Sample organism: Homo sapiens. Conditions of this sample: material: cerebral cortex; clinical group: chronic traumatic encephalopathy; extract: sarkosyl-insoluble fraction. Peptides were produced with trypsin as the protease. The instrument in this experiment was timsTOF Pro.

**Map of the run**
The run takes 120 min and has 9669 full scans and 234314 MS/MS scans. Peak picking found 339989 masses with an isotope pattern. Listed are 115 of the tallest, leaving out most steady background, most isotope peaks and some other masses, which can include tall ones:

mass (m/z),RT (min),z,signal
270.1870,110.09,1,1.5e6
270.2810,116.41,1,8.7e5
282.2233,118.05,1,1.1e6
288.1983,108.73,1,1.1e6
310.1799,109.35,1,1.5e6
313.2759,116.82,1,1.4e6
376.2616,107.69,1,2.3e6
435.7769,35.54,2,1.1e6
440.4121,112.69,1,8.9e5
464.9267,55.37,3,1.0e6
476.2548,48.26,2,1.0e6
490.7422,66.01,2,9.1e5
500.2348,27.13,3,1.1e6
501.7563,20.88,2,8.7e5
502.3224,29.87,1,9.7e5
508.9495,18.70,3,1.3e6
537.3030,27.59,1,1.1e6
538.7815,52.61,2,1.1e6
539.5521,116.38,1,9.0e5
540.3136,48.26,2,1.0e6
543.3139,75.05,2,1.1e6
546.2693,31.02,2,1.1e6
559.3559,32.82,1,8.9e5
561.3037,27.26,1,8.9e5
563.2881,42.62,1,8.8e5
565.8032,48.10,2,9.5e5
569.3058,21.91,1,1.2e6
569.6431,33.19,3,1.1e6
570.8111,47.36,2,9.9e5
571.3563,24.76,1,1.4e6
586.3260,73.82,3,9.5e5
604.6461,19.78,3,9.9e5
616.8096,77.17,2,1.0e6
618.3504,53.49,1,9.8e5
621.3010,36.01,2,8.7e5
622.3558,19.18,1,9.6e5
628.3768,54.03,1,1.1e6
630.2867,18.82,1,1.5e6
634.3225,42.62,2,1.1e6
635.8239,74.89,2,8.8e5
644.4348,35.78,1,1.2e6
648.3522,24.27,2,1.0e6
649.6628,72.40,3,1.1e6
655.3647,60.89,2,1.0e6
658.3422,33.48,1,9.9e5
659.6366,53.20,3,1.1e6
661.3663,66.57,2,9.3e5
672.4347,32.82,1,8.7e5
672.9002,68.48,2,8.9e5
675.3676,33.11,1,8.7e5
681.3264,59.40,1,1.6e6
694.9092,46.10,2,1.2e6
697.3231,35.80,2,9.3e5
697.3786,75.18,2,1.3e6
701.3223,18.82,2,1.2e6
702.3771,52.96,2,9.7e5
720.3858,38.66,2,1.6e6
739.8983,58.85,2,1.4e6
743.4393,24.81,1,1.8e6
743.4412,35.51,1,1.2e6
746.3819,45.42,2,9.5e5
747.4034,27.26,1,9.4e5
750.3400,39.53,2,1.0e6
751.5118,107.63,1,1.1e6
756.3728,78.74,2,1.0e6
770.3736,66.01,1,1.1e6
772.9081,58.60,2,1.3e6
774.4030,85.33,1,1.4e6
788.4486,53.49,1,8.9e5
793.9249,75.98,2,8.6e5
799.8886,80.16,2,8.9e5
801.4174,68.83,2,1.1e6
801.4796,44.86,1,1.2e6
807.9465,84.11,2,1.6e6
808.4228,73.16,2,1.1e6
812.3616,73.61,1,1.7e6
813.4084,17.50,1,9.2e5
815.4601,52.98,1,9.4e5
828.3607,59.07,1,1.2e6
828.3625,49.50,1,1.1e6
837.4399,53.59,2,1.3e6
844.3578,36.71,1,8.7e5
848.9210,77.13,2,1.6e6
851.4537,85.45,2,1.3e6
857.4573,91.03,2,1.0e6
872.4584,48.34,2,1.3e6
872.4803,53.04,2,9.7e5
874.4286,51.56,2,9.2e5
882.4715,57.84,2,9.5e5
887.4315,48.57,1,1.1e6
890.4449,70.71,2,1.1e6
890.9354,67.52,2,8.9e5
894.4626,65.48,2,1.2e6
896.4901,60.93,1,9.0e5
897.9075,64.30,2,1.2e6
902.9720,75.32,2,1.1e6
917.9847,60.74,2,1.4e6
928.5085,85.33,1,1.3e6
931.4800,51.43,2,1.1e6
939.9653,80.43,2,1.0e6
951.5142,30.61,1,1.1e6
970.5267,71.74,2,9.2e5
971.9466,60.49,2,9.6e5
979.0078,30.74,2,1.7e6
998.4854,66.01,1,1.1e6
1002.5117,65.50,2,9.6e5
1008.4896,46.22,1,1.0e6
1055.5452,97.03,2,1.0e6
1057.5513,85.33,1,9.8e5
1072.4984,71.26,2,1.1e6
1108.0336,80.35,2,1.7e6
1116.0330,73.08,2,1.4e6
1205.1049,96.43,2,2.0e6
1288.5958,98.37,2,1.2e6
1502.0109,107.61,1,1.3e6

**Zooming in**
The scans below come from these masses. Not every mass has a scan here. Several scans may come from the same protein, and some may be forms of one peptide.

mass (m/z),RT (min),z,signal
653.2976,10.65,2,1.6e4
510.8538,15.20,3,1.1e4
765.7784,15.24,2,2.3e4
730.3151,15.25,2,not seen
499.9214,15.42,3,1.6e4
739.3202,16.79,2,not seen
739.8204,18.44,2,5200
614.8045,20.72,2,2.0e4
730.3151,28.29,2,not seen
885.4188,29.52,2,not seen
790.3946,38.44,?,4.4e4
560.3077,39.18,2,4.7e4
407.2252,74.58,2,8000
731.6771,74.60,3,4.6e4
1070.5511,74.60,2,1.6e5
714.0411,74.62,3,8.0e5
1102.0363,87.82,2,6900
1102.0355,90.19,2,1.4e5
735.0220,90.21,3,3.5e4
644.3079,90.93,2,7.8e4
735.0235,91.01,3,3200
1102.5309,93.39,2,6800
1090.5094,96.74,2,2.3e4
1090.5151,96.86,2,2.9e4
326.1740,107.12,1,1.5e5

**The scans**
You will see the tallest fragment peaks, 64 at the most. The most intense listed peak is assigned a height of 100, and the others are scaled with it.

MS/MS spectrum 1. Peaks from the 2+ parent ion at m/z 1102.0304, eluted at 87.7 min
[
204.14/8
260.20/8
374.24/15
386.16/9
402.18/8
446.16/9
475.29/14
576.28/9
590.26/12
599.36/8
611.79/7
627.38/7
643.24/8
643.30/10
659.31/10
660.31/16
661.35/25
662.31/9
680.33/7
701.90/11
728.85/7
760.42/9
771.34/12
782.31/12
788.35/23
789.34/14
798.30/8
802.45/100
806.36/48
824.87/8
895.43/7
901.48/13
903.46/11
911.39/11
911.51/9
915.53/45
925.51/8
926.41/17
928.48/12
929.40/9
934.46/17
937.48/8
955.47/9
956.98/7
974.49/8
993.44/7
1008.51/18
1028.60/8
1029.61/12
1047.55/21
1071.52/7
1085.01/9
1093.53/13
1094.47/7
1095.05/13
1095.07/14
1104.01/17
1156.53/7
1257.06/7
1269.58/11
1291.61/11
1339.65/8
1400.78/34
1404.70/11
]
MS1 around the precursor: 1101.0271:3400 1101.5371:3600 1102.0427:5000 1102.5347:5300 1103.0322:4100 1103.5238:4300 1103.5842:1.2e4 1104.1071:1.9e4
Best hit: STSQGFC[Propionamide]FNILC[Propionamide]VGETGIGK
Estimated confidence: 90%
Lower-ranked matches: none in contention
Fragment ions:
204.14 y2+
374.24 y4+
475.29 y5+
661.35 y7+
760.42 y8+
934.46 y9+
1047.55 y10+
782.31 b7+
929.40 b8+
1269.58 b11+
1404.70 y13-NH3+
955.47 y17-H2O++
386.16 b4-H2O+
590.26 b6-H2O+
1093.53 precursor-NH3++

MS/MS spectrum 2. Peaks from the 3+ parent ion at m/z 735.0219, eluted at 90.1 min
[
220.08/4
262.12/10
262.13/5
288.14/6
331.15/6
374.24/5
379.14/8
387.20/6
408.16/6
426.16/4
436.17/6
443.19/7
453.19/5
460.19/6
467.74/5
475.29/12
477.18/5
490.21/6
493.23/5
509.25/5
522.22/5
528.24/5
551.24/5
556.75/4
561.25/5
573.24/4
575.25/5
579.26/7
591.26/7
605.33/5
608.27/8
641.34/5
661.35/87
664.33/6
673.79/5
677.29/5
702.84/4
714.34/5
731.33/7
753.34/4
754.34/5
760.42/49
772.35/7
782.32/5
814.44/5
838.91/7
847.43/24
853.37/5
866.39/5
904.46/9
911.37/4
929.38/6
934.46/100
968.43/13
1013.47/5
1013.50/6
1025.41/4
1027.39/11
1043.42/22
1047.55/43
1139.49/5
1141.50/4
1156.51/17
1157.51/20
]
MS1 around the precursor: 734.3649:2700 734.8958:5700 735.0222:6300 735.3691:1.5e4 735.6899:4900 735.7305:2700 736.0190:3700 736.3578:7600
The same neutral mass as scan 1, in a different charge state, but 2 min later. The peaks in common include scan 1's b7+, b8+, y4+, y5+, y7+, y8+, y9+ and y10+.
Best hit: STSQGFC[Propionamide]FNILC[Propionamide]VGETGIGK
Estimated confidence: 99%
Lower-ranked matches: none in contention
Fragment ions:
374.24 y4+
475.29 y5+
661.35 y7+
760.42 y8+
934.46 y9+
467.74 y9++
1047.55 y10+
608.27 b6+
782.32 b7+
929.38 b8+
1043.42 b9+
1156.51 b10+
443.19 b5-H2O+
911.37 b8-H2O+
1025.41 b9-H2O+
1139.49 b10-NH3+
262.12 internal FN
331.15 internal C[Propionamide]VG
460.19 internal C[Propionamide]VGE
1157.51 b10+ M+1

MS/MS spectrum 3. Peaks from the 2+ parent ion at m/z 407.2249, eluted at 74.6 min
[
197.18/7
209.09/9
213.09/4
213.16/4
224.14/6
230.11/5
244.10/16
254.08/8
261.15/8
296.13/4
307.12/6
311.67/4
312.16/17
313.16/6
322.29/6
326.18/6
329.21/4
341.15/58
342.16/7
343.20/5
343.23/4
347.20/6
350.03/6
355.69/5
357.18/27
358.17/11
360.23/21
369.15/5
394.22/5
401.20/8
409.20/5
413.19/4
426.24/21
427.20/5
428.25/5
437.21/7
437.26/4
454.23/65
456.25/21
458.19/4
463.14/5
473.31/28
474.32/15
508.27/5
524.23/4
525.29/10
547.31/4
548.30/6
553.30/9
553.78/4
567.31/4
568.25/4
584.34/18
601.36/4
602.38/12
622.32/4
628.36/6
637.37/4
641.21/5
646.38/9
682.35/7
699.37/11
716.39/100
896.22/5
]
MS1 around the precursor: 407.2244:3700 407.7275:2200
Best hit: PDQLVNK
Estimated confidence: 98%
Lower-ranked matches: none in contention
Fragment ions:
261.15 y2+
360.23 y3+
473.31 y4+
601.36 y5+
716.39 y6+
213.09 b2+
341.15 b3+
454.23 b4+
553.30 b5+
343.20 y3-NH3+
584.34 y5-NH3+
699.37 y6-NH3+
437.21 b4-NH3+
313.16 a3+
426.24 a4+
357.18 internal DQL
456.25 internal DQLV

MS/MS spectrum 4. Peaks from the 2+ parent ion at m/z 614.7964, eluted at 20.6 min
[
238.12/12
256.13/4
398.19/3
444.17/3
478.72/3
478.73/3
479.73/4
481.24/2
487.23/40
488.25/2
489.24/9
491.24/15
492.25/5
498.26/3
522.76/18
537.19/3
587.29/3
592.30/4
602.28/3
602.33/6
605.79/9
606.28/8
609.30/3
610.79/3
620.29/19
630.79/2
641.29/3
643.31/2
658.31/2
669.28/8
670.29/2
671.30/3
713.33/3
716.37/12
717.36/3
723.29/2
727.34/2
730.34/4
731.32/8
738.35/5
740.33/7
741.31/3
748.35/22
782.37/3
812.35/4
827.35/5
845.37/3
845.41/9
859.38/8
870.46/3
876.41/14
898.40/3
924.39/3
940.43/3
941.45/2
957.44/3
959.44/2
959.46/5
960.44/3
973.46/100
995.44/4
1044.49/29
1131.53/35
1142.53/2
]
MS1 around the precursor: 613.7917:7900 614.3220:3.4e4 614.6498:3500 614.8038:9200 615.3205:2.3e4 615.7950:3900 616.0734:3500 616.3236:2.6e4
Best hit: PSAPQQEGEASK
Estimated confidence: 99%
Lower-ranked matches: none in contention
Fragment ions:
491.24 y5+
620.29 y6+
748.35 y7+
876.41 y8+
973.46 y9+
487.23 y9++
1044.49 y10+
522.76 y10++
1131.53 y11+
256.13 b3+
481.24 b5+
609.30 b6+
738.35 b7+
924.39 b9+
995.44 b10+
602.28 y6-H2O+
730.34 y7-H2O+
731.32 y7-NH3+
859.38 y8-NH3+
478.72 y9-NH3++
238.12 b3-H2O+
605.79 precursor-H2O++
606.28 precursor-NH3++
444.17 internal QEGE

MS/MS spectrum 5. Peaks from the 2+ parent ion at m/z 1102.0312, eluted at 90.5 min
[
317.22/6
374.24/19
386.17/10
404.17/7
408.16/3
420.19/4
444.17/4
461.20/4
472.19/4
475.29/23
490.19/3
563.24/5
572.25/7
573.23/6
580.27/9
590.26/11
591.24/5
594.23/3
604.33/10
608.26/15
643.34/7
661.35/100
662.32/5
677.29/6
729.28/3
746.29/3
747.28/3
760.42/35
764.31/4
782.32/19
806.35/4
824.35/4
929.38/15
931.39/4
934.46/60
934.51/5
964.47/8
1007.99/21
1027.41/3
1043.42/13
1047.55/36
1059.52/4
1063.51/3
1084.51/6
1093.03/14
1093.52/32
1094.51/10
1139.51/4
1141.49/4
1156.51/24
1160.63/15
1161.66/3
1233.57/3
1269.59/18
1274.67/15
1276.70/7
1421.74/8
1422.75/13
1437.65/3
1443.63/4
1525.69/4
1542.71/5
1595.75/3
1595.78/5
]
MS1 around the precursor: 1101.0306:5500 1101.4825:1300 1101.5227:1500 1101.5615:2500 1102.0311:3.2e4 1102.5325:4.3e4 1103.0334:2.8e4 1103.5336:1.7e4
The same precursor as scan 1, but 3 min later. Shared peaks include that scan's b8+, b11+, y4+, y5+, y7+, y8+, y9+ and y10+.
Best hit: STSQGFC[Propionamide]FNILC[Propionamide]VGETGIGK
Estimated confidence: 99%
Lower-ranked matches: none in contention
Fragment ions:
317.22 y3+
374.24 y4+
475.29 y5+
604.33 y6+
661.35 y7+
760.42 y8+
934.46 y9+
1047.55 y10+
1160.63 y11+
1274.67 y12+
1421.74 y13+
1595.78 y14+
964.47 y17++
1007.99 y18++
404.17 b4+
461.20 b5+
608.26 b6+
782.32 b7+
929.38 b8+
1043.42 b9+
1156.51 b10+
1269.59 b11+
1443.63 b12+
1542.71 b13+
643.34 y7-H2O+
386.17 b4-H2O+
444.17 b5-NH3+
590.26 b6-H2O+
591.24 b6-NH3+
764.31 b7-H2O+
1525.69 b13-NH3+
580.27 a6+
1093.03 precursor-H2O++
1093.52 precursor-NH3++
420.19 internal SQGF
1422.75 y13+ M+1

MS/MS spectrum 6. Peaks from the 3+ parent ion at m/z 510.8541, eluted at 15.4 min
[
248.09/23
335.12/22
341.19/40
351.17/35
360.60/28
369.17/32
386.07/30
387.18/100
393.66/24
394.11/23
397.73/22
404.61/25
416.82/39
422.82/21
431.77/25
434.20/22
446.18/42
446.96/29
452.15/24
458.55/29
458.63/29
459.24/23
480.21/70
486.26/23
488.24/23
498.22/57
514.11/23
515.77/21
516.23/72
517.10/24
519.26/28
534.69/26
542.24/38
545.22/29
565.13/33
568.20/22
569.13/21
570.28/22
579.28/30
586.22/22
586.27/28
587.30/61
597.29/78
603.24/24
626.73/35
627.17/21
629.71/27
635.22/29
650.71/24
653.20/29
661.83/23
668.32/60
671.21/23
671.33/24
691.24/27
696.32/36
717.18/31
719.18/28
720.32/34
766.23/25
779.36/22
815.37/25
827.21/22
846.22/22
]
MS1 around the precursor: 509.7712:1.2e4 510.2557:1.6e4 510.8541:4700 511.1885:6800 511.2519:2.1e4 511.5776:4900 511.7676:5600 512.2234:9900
Best hit: EKEEVAEEAQSGGD + an iron(III) ion in place of three protons (+52.911 Da) (site open)
Estimated confidence: 40%
Lower-ranked matches: anything else, 60%
Fragment ions:
248.09 y3+
335.12 y4+
387.18 b3+
516.23 b4+
815.37 b7+
534.69 b9++
827.21 y8-H2O+
369.17 b3-H2O+
498.22 b4-H2O+
597.29 b5-H2O+
668.32 b6-H2O+
486.26 internal KEEV

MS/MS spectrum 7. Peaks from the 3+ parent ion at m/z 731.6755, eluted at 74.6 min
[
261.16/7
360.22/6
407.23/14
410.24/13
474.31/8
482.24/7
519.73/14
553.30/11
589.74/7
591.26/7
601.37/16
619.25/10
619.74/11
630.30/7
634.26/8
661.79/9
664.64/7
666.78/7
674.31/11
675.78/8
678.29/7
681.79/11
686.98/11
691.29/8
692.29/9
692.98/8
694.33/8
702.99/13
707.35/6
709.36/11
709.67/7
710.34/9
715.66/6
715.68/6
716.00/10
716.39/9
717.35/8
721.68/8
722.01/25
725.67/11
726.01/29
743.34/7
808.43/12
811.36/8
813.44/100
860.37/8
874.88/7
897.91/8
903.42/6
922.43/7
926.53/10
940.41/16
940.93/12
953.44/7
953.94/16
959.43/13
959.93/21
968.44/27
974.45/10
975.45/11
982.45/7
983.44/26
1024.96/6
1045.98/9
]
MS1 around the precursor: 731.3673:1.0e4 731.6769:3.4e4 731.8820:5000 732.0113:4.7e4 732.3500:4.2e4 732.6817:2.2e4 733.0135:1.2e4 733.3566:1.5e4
Compared with scan 3, the neutral mass is about 1379.57 Da heavier. The two peak together, so the shorter may have broken off the longer in the ion source. The peaks in common include that scan's y2+, y3+, y5+ and y6+.
Best hit: NLSLSGHVGFDSLPDQLVNK with an iron(III) ion in place of three protons (+52.911 Da); the site is not settled
Estimated confidence: 90%
Lower-ranked matches: none in contention
Fragment ions:
261.16 y2+
360.22 y3+
601.37 y5+
716.39 y6+
813.44 y7+
407.23 y7++
926.53 y8+
591.26 y10++
811.36 y14++
983.44 y18++
709.36 b7+
808.43 b8+
634.26 b12++
874.88 y16-NH3++
974.45 y18-H2O++
410.24 b4-H2O+
681.79 b13-H2O++
725.67 precursor-H2O+++
726.01 precursor-NH3+++
553.30 internal PDQLV

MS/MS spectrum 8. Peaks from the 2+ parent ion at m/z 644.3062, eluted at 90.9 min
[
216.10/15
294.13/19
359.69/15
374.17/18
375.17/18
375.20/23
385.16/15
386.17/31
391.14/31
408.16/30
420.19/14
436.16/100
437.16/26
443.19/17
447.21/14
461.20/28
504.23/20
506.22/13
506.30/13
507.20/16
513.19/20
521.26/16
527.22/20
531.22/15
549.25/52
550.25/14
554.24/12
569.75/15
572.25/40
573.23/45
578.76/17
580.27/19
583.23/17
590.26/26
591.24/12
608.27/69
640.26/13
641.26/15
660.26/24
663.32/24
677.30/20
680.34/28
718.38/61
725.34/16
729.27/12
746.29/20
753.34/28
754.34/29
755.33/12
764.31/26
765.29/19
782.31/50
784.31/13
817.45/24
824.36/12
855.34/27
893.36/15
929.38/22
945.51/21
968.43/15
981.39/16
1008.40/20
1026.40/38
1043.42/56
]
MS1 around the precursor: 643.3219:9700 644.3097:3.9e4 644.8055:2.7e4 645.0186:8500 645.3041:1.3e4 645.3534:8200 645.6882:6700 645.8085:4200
Compared with scan 2, this peptide measures about 915.45 Da lighter. The peaks in common include that scan's b6+, b7+, b8+ and b9+.
Best hit: STSQGFC[Propionamide]FNIL
Estimated confidence: 99%
Lower-ranked matches: none in contention
Fragment ions:
506.30 y4+
680.34 y5+
461.20 b5+
608.27 b6+
782.31 b7+
929.38 b8+
1043.42 b9+
663.32 y5-NH3+
386.17 b4-H2O+
443.19 b5-H2O+
590.26 b6-H2O+
591.24 b6-NH3+
764.31 b7-H2O+
765.29 b7-NH3+
1026.40 b9-NH3+
580.27 a6+
375.20 internal FNI
436.16 internal C[Propionamide]FN
507.20 internal QGFC[Propionamide]
549.25 internal C[Propionamide]FNI
583.23 internal FC[Propionamide]FN

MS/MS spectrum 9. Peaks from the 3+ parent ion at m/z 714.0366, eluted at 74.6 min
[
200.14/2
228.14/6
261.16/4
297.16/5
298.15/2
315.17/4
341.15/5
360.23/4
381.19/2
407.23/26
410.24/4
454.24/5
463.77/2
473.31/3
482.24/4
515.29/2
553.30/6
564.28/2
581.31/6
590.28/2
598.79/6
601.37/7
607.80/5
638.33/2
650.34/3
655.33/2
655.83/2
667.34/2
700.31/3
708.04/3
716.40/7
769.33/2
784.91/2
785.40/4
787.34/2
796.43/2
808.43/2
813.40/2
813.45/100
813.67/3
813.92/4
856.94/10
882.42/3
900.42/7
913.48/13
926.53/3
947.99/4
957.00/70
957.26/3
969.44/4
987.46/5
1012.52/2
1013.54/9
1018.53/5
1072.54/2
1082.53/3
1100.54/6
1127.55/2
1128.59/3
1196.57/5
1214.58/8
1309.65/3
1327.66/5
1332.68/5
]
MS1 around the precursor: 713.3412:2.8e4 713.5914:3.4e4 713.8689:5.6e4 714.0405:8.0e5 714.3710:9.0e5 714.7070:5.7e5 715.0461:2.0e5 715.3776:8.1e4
Relative to scan 7, this peptide measures about 52.92 Da lighter. Recurring here: that scan's b8+, y2+, y3+, y5+, y6+, y7+, y7++ and y8+. Shifted by that mass, divided by the ion's charge: that scan's b12++ to 607.80, y14++ to 784.91, y18++ to 957.00.
Best hit: NLSLSGHVGFDSLPDQLVNK
Estimated confidence: 99%
Lower-ranked matches: none in contention
Fragment ions:
261.16 y2+
360.23 y3+
473.31 y4+
601.37 y5+
716.40 y6+
813.45 y7+
407.23 y7++
926.53 y8+
463.77 y8++
1128.59 y10+
638.33 y11++
1332.68 y12+
784.91 y14++
856.94 y16++
913.48 y17++
957.00 y18++
228.14 b2+
315.17 b3+
515.29 b5+
808.43 b8+
1012.52 b10+
1127.55 b11+
564.28 b11++
1214.58 b12+
607.80 b12++
1327.66 b13+
796.43 y7-NH3+
947.99 y18-H2O++
297.16 b3-H2O+
410.24 b4-H2O+
1196.57 b12-H2O+
598.79 b12-H2O++
1309.65 b13-H2O+
655.33 b13-H2O++
655.83 b13-NH3++
200.14 a2+
708.04 precursor-H2O+++
341.15 internal PDQ
381.19 internal SGHV
553.30 internal PDQLV
667.34 internal PDQLVN
785.40 y14++ M+1

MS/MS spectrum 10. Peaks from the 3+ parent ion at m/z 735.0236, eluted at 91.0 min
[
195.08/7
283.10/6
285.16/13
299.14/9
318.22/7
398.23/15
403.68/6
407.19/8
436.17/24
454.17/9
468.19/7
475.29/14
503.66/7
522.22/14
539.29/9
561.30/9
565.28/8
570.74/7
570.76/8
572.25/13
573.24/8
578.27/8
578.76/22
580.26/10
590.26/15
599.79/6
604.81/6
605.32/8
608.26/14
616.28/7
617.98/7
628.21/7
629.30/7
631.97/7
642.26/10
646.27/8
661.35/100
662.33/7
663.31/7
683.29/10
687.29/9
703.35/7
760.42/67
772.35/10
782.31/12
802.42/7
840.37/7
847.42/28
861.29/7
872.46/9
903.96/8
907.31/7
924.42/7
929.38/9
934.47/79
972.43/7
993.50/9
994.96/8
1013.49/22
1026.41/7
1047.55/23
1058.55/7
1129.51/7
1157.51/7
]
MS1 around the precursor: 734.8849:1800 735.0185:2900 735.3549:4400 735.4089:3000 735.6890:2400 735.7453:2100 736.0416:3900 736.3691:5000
The same neutral mass as scan 5, at another charge. Recurring here: scan 5's b6+, b7+, b8+, y5+, y7+, y8+, y9+ and y10+.
Best hit: STSQGFC[Propionamide]FNILC[Propionamide]VGETGIGK
Estimated confidence: 90%
Lower-ranked matches: none in contention
Fragment ions:
475.29 y5+
661.35 y7+
760.42 y8+
934.47 y9+
1047.55 y10+
608.26 b6+
782.31 b7+
929.38 b8+
590.26 b6-H2O+
1026.41 b9-NH3+
436.17 internal C[Propionamide]FN

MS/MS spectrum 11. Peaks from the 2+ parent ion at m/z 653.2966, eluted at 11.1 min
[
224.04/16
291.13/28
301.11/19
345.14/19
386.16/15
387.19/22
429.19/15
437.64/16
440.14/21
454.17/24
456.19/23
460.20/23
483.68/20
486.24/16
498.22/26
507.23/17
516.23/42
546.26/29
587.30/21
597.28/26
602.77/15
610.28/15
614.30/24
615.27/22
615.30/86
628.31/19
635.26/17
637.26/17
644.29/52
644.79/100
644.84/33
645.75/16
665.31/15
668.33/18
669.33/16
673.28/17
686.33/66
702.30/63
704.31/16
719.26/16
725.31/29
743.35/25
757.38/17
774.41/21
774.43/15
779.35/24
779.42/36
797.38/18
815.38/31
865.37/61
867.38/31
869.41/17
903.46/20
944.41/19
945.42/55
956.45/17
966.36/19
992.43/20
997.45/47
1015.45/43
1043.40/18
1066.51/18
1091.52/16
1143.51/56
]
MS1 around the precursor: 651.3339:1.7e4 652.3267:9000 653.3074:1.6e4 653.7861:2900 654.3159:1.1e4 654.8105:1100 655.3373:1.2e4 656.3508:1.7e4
Best hit: EKEEVAEEAQSG
Estimated confidence: 99%
Lower-ranked matches: none in contention
Fragment ions:
291.13 y3+
387.19 b3+
516.23 b4+
615.30 b5+
686.33 b6+
815.38 b7+
944.41 b8+
1015.45 b9+
1143.51 b10+
345.14 y4-NH3+
673.28 y7-H2O+
498.22 b4-H2O+
597.28 b5-H2O+
668.33 b6-H2O+
797.38 b7-H2O+
997.45 b9-H2O+
587.30 a5+
644.29 precursor-H2O++
644.79 precursor-NH3++
429.19 internal EEVA

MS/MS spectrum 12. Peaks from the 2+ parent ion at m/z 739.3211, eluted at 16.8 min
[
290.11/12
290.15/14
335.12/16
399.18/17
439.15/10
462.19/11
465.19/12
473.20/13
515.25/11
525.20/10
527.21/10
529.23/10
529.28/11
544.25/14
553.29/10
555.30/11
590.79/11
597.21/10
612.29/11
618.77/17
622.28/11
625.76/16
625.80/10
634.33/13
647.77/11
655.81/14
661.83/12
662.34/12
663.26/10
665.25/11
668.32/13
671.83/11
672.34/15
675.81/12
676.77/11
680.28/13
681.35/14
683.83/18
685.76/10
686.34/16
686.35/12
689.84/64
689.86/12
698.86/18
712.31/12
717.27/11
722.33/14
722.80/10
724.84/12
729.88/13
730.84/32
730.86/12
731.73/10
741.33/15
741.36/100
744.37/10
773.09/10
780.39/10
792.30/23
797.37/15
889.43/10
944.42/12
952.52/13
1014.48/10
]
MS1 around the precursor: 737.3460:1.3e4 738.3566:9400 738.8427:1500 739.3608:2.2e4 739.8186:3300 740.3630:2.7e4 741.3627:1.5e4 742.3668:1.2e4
Best hit: EKEEVAEEAQSGGD
Estimated confidence: 90%
Lower-ranked matches: none in contention
Fragment ions:
335.12 y4+
663.26 y7+
792.30 y8+
686.34 b6+
944.42 b8+
797.37 b7-H2O+

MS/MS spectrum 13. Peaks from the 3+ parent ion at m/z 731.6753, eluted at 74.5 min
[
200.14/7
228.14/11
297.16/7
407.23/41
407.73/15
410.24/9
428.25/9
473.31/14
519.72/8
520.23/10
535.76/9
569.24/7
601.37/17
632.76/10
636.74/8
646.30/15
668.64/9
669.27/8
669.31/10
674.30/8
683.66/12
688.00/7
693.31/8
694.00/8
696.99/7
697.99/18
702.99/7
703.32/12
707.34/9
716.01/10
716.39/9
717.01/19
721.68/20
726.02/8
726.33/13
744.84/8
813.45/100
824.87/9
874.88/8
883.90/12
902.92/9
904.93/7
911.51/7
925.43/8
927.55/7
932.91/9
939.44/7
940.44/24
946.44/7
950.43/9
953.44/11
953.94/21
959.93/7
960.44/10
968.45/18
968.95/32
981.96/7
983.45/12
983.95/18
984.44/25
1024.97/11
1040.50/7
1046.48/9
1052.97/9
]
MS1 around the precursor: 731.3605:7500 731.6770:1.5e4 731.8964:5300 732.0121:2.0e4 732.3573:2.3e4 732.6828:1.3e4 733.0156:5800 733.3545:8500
Best hit: NLSLSGHVGFDSLPDQLVNK + an iron(III) ion in place of three protons (+52.911 Da) (site open)
Estimated confidence: 40%
Lower-ranked matches: anything else, 60%
Fragment ions:
473.31 y4+
601.37 y5+
716.39 y6+
813.45 y7+
407.23 y7++
983.45 y18++
228.14 b2+
428.25 b4+
874.88 y16-NH3++
297.16 b3-H2O+
410.24 b4-H2O+
200.14 a2+
983.95 y18++ M+1

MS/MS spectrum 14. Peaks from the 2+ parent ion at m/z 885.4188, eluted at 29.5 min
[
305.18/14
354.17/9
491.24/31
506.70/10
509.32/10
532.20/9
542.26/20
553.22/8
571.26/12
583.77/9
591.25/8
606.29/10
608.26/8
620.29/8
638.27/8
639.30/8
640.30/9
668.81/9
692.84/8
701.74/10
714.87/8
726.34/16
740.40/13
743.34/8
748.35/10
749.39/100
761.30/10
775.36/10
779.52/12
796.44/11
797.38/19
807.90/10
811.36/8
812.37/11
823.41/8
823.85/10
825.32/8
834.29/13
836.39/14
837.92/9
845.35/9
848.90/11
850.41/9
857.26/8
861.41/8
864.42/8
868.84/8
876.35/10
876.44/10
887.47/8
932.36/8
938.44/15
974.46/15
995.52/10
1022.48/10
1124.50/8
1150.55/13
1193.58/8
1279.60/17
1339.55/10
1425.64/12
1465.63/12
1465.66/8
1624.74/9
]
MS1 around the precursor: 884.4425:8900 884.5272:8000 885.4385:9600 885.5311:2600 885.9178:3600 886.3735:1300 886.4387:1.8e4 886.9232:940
Relative to scan 4, this peptide measures about 541.24 Da heavier. Recurring here: scan 4's y5+, y6+ and y7+. Moved by the same mass: that scan's b3+ to 797.38 (b7+ here), b5+ to 1022.48 (b9+ here), b6+ to 1150.55 (b10+ here), b7+ to 1279.60 (b11+ here), b9+ to 1465.66 (b13+ here).
Best hit: [Formyl]-EDLRPSAPQQEGEASK
Estimated confidence: 80%
Lower-ranked matches: anything else, 20%
Fragment ions:
305.18 y3+
491.24 y5+
620.29 y6+
748.35 y7+
692.84 y13++
749.39 y14++
542.26 b4+
639.30 b5+
726.34 b6+
797.38 b7+
1022.48 b9+
1150.55 b10+
1279.60 b11+
640.30 b11++
668.81 b12++
1465.66 b13+
812.37 b15++
876.44 b8-H2O+

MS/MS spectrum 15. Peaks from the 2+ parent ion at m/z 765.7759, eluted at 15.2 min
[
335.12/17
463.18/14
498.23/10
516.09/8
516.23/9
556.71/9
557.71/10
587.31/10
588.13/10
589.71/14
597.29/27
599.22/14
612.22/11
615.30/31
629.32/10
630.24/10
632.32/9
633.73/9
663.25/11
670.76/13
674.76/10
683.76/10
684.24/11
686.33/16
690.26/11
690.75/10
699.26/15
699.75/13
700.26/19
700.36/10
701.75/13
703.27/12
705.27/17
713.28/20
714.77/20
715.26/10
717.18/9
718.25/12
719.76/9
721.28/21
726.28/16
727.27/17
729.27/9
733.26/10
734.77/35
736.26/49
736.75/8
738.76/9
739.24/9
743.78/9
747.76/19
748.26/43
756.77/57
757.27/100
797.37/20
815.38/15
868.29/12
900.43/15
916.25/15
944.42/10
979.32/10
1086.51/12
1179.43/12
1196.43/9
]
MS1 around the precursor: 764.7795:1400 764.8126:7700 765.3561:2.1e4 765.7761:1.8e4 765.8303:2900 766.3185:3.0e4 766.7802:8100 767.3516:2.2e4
Compared with scan 12, the neutral mass is about 52.91 Da heavier. Recurring here: scan 12's b6+, y4+ and y7+.
Best hit: EKEEVAEEAQSGGD plus an iron(III) ion in place of three protons (+52.911 Da), site not determined
Estimated confidence: 90%
Lower-ranked matches: none in contention
Fragment ions:
335.12 y4+
463.18 y5+
663.25 y7+
916.25 y9+
516.23 b4+
615.30 b5+
686.33 b6+
868.29 b7+
1196.43 b10+
699.26 b13++
498.23 b4-H2O+
597.29 b5-H2O+
979.32 b8-H2O+
589.71 b10-H2O++
633.73 b11-NH3++
690.26 b13-H2O++
690.75 b13-NH3++
756.77 precursor-H2O++
757.27 precursor-NH3++

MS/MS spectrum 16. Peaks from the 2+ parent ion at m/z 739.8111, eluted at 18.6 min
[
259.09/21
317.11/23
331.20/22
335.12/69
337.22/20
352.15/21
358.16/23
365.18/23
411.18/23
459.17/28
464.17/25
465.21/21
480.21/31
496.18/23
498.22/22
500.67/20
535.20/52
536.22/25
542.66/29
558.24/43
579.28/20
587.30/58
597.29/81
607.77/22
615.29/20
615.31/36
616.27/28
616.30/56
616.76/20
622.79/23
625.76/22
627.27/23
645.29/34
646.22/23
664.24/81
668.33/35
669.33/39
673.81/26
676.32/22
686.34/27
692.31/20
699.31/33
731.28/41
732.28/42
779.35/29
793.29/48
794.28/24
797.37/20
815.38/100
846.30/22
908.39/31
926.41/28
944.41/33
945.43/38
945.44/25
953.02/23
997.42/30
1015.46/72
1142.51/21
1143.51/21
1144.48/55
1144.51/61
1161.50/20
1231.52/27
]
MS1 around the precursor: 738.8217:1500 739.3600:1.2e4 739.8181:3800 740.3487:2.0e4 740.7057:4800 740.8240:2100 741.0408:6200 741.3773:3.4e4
Relative to scan 12, this peptide measures about 0.98 Da heavier. Recurring here: scan 12's b6+, b8+ and y4+. Shifted by that mass: scan 12's y7+ to 664.24, y8+ to 793.29.
Best hit: EKEEVAEEAQ[Deamidated]SGGD
Estimated confidence: 99%
Lower-ranked matches: none in contention
Fragment ions:
335.12 y4+
464.17 y5+
535.20 y6+
664.24 y7+
793.29 y8+
615.29 b5+
686.34 b6+
815.38 b7+
944.41 b8+
1015.46 b9+
1144.51 b10+
1231.52 b11+
616.27 b11++
317.11 y4-H2O+
646.22 y7-H2O+
846.30 y9-H2O+
498.22 b4-H2O+
597.29 b5-H2O+
668.33 b6-H2O+
797.37 b7-H2O+
926.41 b8-H2O+
607.77 b11-NH3++
587.30 a5+
731.28 precursor-NH3++
358.16 internal EEV
459.17 internal EEAQ[Deamidated]

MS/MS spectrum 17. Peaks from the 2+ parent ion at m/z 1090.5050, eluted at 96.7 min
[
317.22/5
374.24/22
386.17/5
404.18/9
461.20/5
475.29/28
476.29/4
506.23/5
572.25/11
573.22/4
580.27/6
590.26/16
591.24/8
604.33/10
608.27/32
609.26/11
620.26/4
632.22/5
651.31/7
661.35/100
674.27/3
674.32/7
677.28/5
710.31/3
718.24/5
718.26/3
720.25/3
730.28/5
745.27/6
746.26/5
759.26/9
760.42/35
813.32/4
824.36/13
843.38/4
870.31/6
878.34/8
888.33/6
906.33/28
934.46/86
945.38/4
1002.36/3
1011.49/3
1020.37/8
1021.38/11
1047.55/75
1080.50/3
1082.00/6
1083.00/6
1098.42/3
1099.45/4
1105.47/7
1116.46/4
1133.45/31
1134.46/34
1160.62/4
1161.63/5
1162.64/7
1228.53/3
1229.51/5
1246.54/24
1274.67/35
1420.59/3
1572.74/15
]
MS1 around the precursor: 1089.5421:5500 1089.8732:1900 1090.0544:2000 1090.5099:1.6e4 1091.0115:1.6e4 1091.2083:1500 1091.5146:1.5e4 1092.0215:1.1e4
Relative to scan 2, this peptide measures about 23.05 Da lighter. The peaks in common include that scan's b6+, y4+, y5+, y7+, y8+, y9+ and y10+. Moved by the same mass: scan 2's b7+ to 759.26, b8+ to 906.33, b9+ to 1020.37, b10+ to 1133.45.
Best hit: STSQGFC[Trioxidation]FNILC[Propionamide]VGETGIGK
Estimated confidence: 90%
Lower-ranked matches: none in contention
Fragment ions:
317.22 y3+
374.24 y4+
475.29 y5+
604.33 y6+
661.35 y7+
760.42 y8+
934.46 y9+
1047.55 y10+
1160.62 y11+
1274.67 y12+
1572.74 y14+
404.18 b4+
461.20 b5+
608.27 b6+
759.26 b7+
906.33 b8+
1020.37 b9+
1133.45 b10+
1246.54 b11+
1420.59 b12+
386.17 b4-H2O+
590.26 b6-H2O+
591.24 b6-NH3+
888.33 b8-H2O+
1002.36 b9-H2O+
1228.53 b11-H2O+
1229.51 b11-NH3+
580.27 a6+
878.34 a8+
1105.47 a10+
1082.00 precursor-NH3++
1021.38 b9+ M+1
1134.46 b10+ M+1
1161.63 y11+ M+1
1162.64 y11+ M+2

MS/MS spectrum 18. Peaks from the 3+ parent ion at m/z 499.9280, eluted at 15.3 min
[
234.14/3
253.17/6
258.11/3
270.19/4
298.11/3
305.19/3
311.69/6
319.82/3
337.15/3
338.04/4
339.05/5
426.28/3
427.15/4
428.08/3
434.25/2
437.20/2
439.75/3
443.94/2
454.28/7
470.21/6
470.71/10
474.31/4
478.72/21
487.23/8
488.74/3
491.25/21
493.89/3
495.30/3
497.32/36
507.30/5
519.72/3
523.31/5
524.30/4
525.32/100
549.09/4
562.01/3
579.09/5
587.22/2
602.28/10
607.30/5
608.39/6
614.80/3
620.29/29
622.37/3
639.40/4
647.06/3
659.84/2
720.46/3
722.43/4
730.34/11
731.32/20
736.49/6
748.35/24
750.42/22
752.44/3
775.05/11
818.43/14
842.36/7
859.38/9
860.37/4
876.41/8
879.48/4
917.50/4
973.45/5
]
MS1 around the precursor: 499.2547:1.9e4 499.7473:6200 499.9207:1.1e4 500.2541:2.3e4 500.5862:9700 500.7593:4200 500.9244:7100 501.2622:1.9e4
Against scan 4, the neutral mass is about 269.18 Da heavier. Recurring here: scan 4's y5+, y6+, y7+, y8+, y9+ and y9++. Shifted by that mass: that scan's b3+ to 525.32 (b5+ here), b5+ to 750.42 (b7+ here).
Best hit: LRPSAPQQEGEASK
Estimated confidence: 99%
Lower-ranked matches: none in contention
Fragment ions:
234.14 y2+
305.19 y3+
491.25 y5+
620.29 y6+
748.35 y7+
876.41 y8+
973.45 y9+
487.23 y9++
614.80 y12++
270.19 b2+
454.28 b4+
525.32 b5+
622.37 b6+
311.69 b6++
750.42 b7+
602.28 y6-H2O+
730.34 y7-H2O+
731.32 y7-NH3+
859.38 y8-NH3+
478.72 y9-NH3++
253.17 b2-NH3+
507.30 b5-H2O+
426.28 a4+
497.32 a5+
722.43 a7+
258.11 internal QE

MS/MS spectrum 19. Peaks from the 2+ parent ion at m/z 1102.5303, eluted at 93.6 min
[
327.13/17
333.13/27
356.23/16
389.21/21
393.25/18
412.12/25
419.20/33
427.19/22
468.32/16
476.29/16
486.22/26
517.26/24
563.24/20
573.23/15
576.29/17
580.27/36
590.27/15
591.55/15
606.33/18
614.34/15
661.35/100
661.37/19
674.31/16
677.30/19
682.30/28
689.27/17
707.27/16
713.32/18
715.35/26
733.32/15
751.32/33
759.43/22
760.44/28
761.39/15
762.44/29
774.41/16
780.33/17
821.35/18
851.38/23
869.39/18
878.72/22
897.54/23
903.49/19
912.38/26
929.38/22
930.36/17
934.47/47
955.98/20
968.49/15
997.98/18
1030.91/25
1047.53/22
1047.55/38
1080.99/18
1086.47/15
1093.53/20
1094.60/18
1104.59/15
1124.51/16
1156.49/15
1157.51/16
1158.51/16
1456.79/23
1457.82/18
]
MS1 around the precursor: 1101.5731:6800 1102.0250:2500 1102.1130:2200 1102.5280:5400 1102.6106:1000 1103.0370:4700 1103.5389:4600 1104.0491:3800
Best hit: STSQGFC[Propionamide]FNILC[Propionamide]VGETGIGK via the M+1 peak
Estimated confidence: 35%
Lower-ranked matches: STSQGFC[Propionamide]FN[Deamidated]ILC[Propionamide]VGETGIGK, 20%; STSQ[Deamidated]GFC[Propionamide]FNILC[Propionamide]VGETGIGK, 5%; anything else, 40%
Fragment ions, taking the likeliest candidate:
661.35 y7+
934.47 y9+
1047.55 y10+
929.38 b8+
356.23 y4-H2O+
1093.53 precursor-NH3++

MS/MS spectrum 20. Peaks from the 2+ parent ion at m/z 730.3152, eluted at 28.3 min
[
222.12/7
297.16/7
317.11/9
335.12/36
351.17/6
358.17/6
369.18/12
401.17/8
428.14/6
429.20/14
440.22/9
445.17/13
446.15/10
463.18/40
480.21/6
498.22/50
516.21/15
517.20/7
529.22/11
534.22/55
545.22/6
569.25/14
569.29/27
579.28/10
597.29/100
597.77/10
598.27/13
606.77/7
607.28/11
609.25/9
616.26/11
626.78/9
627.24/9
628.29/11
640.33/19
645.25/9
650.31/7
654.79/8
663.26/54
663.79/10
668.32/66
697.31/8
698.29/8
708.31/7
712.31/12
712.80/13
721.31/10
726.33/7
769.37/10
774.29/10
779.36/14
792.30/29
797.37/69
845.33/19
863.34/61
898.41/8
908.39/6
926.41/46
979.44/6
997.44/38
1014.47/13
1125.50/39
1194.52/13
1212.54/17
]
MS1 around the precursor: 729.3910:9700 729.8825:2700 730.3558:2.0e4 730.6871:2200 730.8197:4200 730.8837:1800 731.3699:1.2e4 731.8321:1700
Best hit: [Glu->pyro-Glu]-EKEEVAEEAQSGGD
Estimated confidence: 45%
Lower-ranked matches: anything else, 55%
Fragment ions:
335.12 y4+
463.18 y5+
534.22 y6+
663.26 y7+
792.30 y8+
863.34 y9+
369.18 b3+
498.22 b4+
597.29 b5+
668.32 b6+
797.37 b7+
926.41 b8+
997.44 b9+
1125.50 b10+
1212.54 b11+
606.77 b11++
663.79 b13++
317.11 y4-H2O+
445.17 y5-H2O+
446.15 y5-NH3+
516.21 y6-H2O+
517.20 y6-NH3+
645.25 y7-H2O+
774.29 y8-H2O+
845.33 y9-H2O+
222.12 b2-H2O+
351.17 b3-H2O+
480.21 b4-H2O+
579.28 b5-H2O+
650.31 b6-H2O+
779.36 b7-H2O+
908.39 b8-H2O+
979.44 b9-H2O+
1194.52 b11-H2O+
597.77 b11-H2O++
598.27 b11-NH3++
654.79 b13-H2O++
569.29 a5+
640.33 a6+
769.37 a7+
898.41 a8+
721.31 precursor-H2O++
429.20 internal EEVA

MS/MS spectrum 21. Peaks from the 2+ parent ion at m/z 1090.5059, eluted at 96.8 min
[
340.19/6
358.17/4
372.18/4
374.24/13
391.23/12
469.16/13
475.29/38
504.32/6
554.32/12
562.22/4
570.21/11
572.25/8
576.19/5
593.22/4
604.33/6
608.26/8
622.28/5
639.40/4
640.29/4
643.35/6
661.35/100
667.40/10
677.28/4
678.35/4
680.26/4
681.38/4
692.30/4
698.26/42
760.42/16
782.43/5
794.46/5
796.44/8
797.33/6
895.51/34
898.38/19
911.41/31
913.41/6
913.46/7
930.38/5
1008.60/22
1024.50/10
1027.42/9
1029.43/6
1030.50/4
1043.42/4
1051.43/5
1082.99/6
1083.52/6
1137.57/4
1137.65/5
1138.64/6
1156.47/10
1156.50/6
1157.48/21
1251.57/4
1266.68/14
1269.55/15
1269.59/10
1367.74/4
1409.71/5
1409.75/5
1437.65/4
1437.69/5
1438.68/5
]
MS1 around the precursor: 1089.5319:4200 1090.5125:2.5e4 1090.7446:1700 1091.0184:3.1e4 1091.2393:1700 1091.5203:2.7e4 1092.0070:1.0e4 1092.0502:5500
Best hit: STSQGFC[Propionamide]FNILC[Trioxidation]VGETGIGK
Estimated confidence: 40%
Lower-ranked matches: anything else, 60%
Fragment ions:
374.24 y4+
475.29 y5+
604.33 y6+
661.35 y7+
760.42 y8+
911.41 y9+
1024.50 y10+
1137.57 y11+
608.26 b6+
1043.42 b9+
1156.50 b10+
1269.59 b11+
643.35 y7-H2O+
1251.57 b11-H2O+

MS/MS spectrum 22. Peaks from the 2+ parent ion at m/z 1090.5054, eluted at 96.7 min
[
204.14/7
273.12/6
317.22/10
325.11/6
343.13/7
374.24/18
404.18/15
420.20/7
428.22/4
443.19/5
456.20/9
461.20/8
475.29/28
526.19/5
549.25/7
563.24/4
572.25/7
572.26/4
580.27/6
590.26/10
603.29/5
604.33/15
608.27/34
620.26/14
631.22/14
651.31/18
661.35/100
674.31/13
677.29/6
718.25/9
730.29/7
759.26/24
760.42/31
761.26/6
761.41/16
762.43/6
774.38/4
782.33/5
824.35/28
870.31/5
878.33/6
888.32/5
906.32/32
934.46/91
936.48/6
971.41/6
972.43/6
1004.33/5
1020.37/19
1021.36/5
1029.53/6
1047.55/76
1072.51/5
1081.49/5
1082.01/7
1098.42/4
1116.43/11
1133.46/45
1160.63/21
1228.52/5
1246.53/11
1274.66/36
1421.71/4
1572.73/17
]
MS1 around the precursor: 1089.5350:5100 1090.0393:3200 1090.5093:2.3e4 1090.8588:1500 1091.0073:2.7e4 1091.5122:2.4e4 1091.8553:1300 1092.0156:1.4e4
Same precursor as scan 17 and at about the same time. The peaks in common include scan 17's y6+, y7+, y8+, y9+, y10+, y11+, y12+ and y14+.
Best hit: STSQGFC[Trioxidation]FNILC[Propionamide]VGETGIGK
Estimated confidence: 90%
Lower-ranked matches: none in contention
Fragment ions:
204.14 y2+
317.22 y3+
374.24 y4+
475.29 y5+
604.33 y6+
661.35 y7+
760.42 y8+
934.46 y9+
1047.55 y10+
1160.63 y11+
1274.66 y12+
1572.73 y14+
404.18 b4+
461.20 b5+
608.27 b6+
759.26 b7+
906.32 b8+
1020.37 b9+
1133.46 b10+
1246.53 b11+
1029.53 y10-H2O+
443.19 b5-H2O+
590.26 b6-H2O+
888.32 b8-H2O+
1116.43 b10-NH3+
1228.52 b11-H2O+
580.27 a6+
1081.49 precursor-H2O++
1082.01 precursor-NH3++

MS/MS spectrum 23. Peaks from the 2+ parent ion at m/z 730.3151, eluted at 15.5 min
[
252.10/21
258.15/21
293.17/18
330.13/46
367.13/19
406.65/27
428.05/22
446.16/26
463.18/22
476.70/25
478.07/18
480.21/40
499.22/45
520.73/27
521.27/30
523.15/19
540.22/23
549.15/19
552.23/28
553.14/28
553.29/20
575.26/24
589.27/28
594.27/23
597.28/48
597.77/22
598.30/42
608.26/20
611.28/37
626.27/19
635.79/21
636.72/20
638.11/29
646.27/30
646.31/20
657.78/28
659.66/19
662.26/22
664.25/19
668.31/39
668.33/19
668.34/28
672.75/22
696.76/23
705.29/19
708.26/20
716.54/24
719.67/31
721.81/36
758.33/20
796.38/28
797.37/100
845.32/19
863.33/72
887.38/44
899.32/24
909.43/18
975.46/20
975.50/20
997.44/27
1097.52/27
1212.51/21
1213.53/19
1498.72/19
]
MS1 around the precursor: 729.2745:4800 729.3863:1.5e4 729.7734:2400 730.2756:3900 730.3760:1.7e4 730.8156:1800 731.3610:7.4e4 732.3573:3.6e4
Best hit: EKE[Dehydrated]EVAEEAQSGGD
Estimated confidence: 15%
Lower-ranked matches: EKEE[Dehydrated]VAEEAQSGGD, 15%; E[Dehydrated]KEEVAEEAQSGGD, 10%; anything else, 60%
These differ only in where the modification sits.
Fragment ions, taking the likeliest candidate:
463.18 y5+
863.33 y9+
258.15 b2+
597.28 b5+
668.33 b6+
797.37 b7+
997.44 b9+
446.16 y5-NH3+
845.32 y9-H2O+
480.21 b4-H2O+
597.77 b11-H2O++
626.27 b12-H2O++
721.81 precursor-NH3++

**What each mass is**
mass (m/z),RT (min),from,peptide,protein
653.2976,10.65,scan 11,EKEEVAEEAQSG,SNCG
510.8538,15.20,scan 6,EKEEVAEEAQSGGD with an iron(III) ion in place of three protons (+52.911 Da); the site is not settled (only a guess),"SNCG, if the peptide is right"
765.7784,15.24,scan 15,"EKEEVAEEAQSGGD and an iron(III) ion in place of three protons (+52.911 Da), position not fixed by the fragments",SNCG
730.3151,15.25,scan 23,EKE[Dehydrated]EVAEEAQSGGD (only a guess),"SNCG, if the peptide is right"
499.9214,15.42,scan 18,LRPSAPQQEGEASK,SNCG
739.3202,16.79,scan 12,EKEEVAEEAQSGGD,SNCG
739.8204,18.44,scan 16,EKEEVAEEAQ[Deamidated]SGGD,SNCG
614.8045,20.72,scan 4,PSAPQQEGEASK,SNCG
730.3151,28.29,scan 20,[Glu->pyro-Glu]-EKEEVAEEAQSGGD (only a guess),"SNCG, if the peptide is right"
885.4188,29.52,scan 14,[Formyl]-EDLRPSAPQQEGEASK (uncertain),"SNCG, if the peptide is right"
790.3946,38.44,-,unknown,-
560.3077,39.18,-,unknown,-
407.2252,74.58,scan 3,PDQLVNK,SEPTIN11 (or a close relative)
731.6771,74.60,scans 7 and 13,NLSLSGHVGFDSLPDQLVNK + an iron(III) ion in place of three protons (+52.911 Da) (site open),SEPTIN11
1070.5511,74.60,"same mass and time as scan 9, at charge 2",NLSLSGHVGFDSLPDQLVNK,SEPTIN11
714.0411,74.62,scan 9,NLSLSGHVGFDSLPDQLVNK,SEPTIN11
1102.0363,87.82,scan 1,STSQGFC[Propionamide]FNILC[Propionamide]VGETGIGK,SEPTIN11
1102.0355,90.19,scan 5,STSQGFC[Propionamide]FNILC[Propionamide]VGETGIGK,SEPTIN11
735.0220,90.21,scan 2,STSQGFC[Propionamide]FNILC[Propionamide]VGETGIGK,SEPTIN11
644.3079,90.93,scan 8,STSQGFC[Propionamide]FNIL,SEPTIN11
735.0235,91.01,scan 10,STSQGFC[Propionamide]FNILC[Propionamide]VGETGIGK,SEPTIN11
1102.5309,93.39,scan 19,STSQGFC[Propionamide]FNILC[Propionamide]VGETGIGK via the M+1 peak (only a guess),"SEPTIN11, if the peptide is right"
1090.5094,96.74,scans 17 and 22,STSQGFC[Trioxidation]FNILC[Propionamide]VGETGIGK,SEPTIN11
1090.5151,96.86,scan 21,STSQGFC[Propionamide]FNILC[Trioxidation]VGETGIGK (only a guess),"SEPTIN11, if the peptide is right"
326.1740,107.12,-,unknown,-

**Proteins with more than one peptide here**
- Scans 1, 2, 3, 5, 7, 8, 9, 10, 17 and 22: 4 peptides of Septin-11 (SEPTIN11, Q9NVA2). These scans cover residues 15-54 of its 429 residues. 1 of the peptides could also come from a close relative. Scans 13, 19 and 21 may belong here too.
- Scans 4, 11, 12, 15, 16 and 18: 4 peptides of Gamma-synuclein (SNCG, O76070). These scans cover residues 100-127 of its 127 residues. Scans 6, 14, 20 and 23 may belong here too.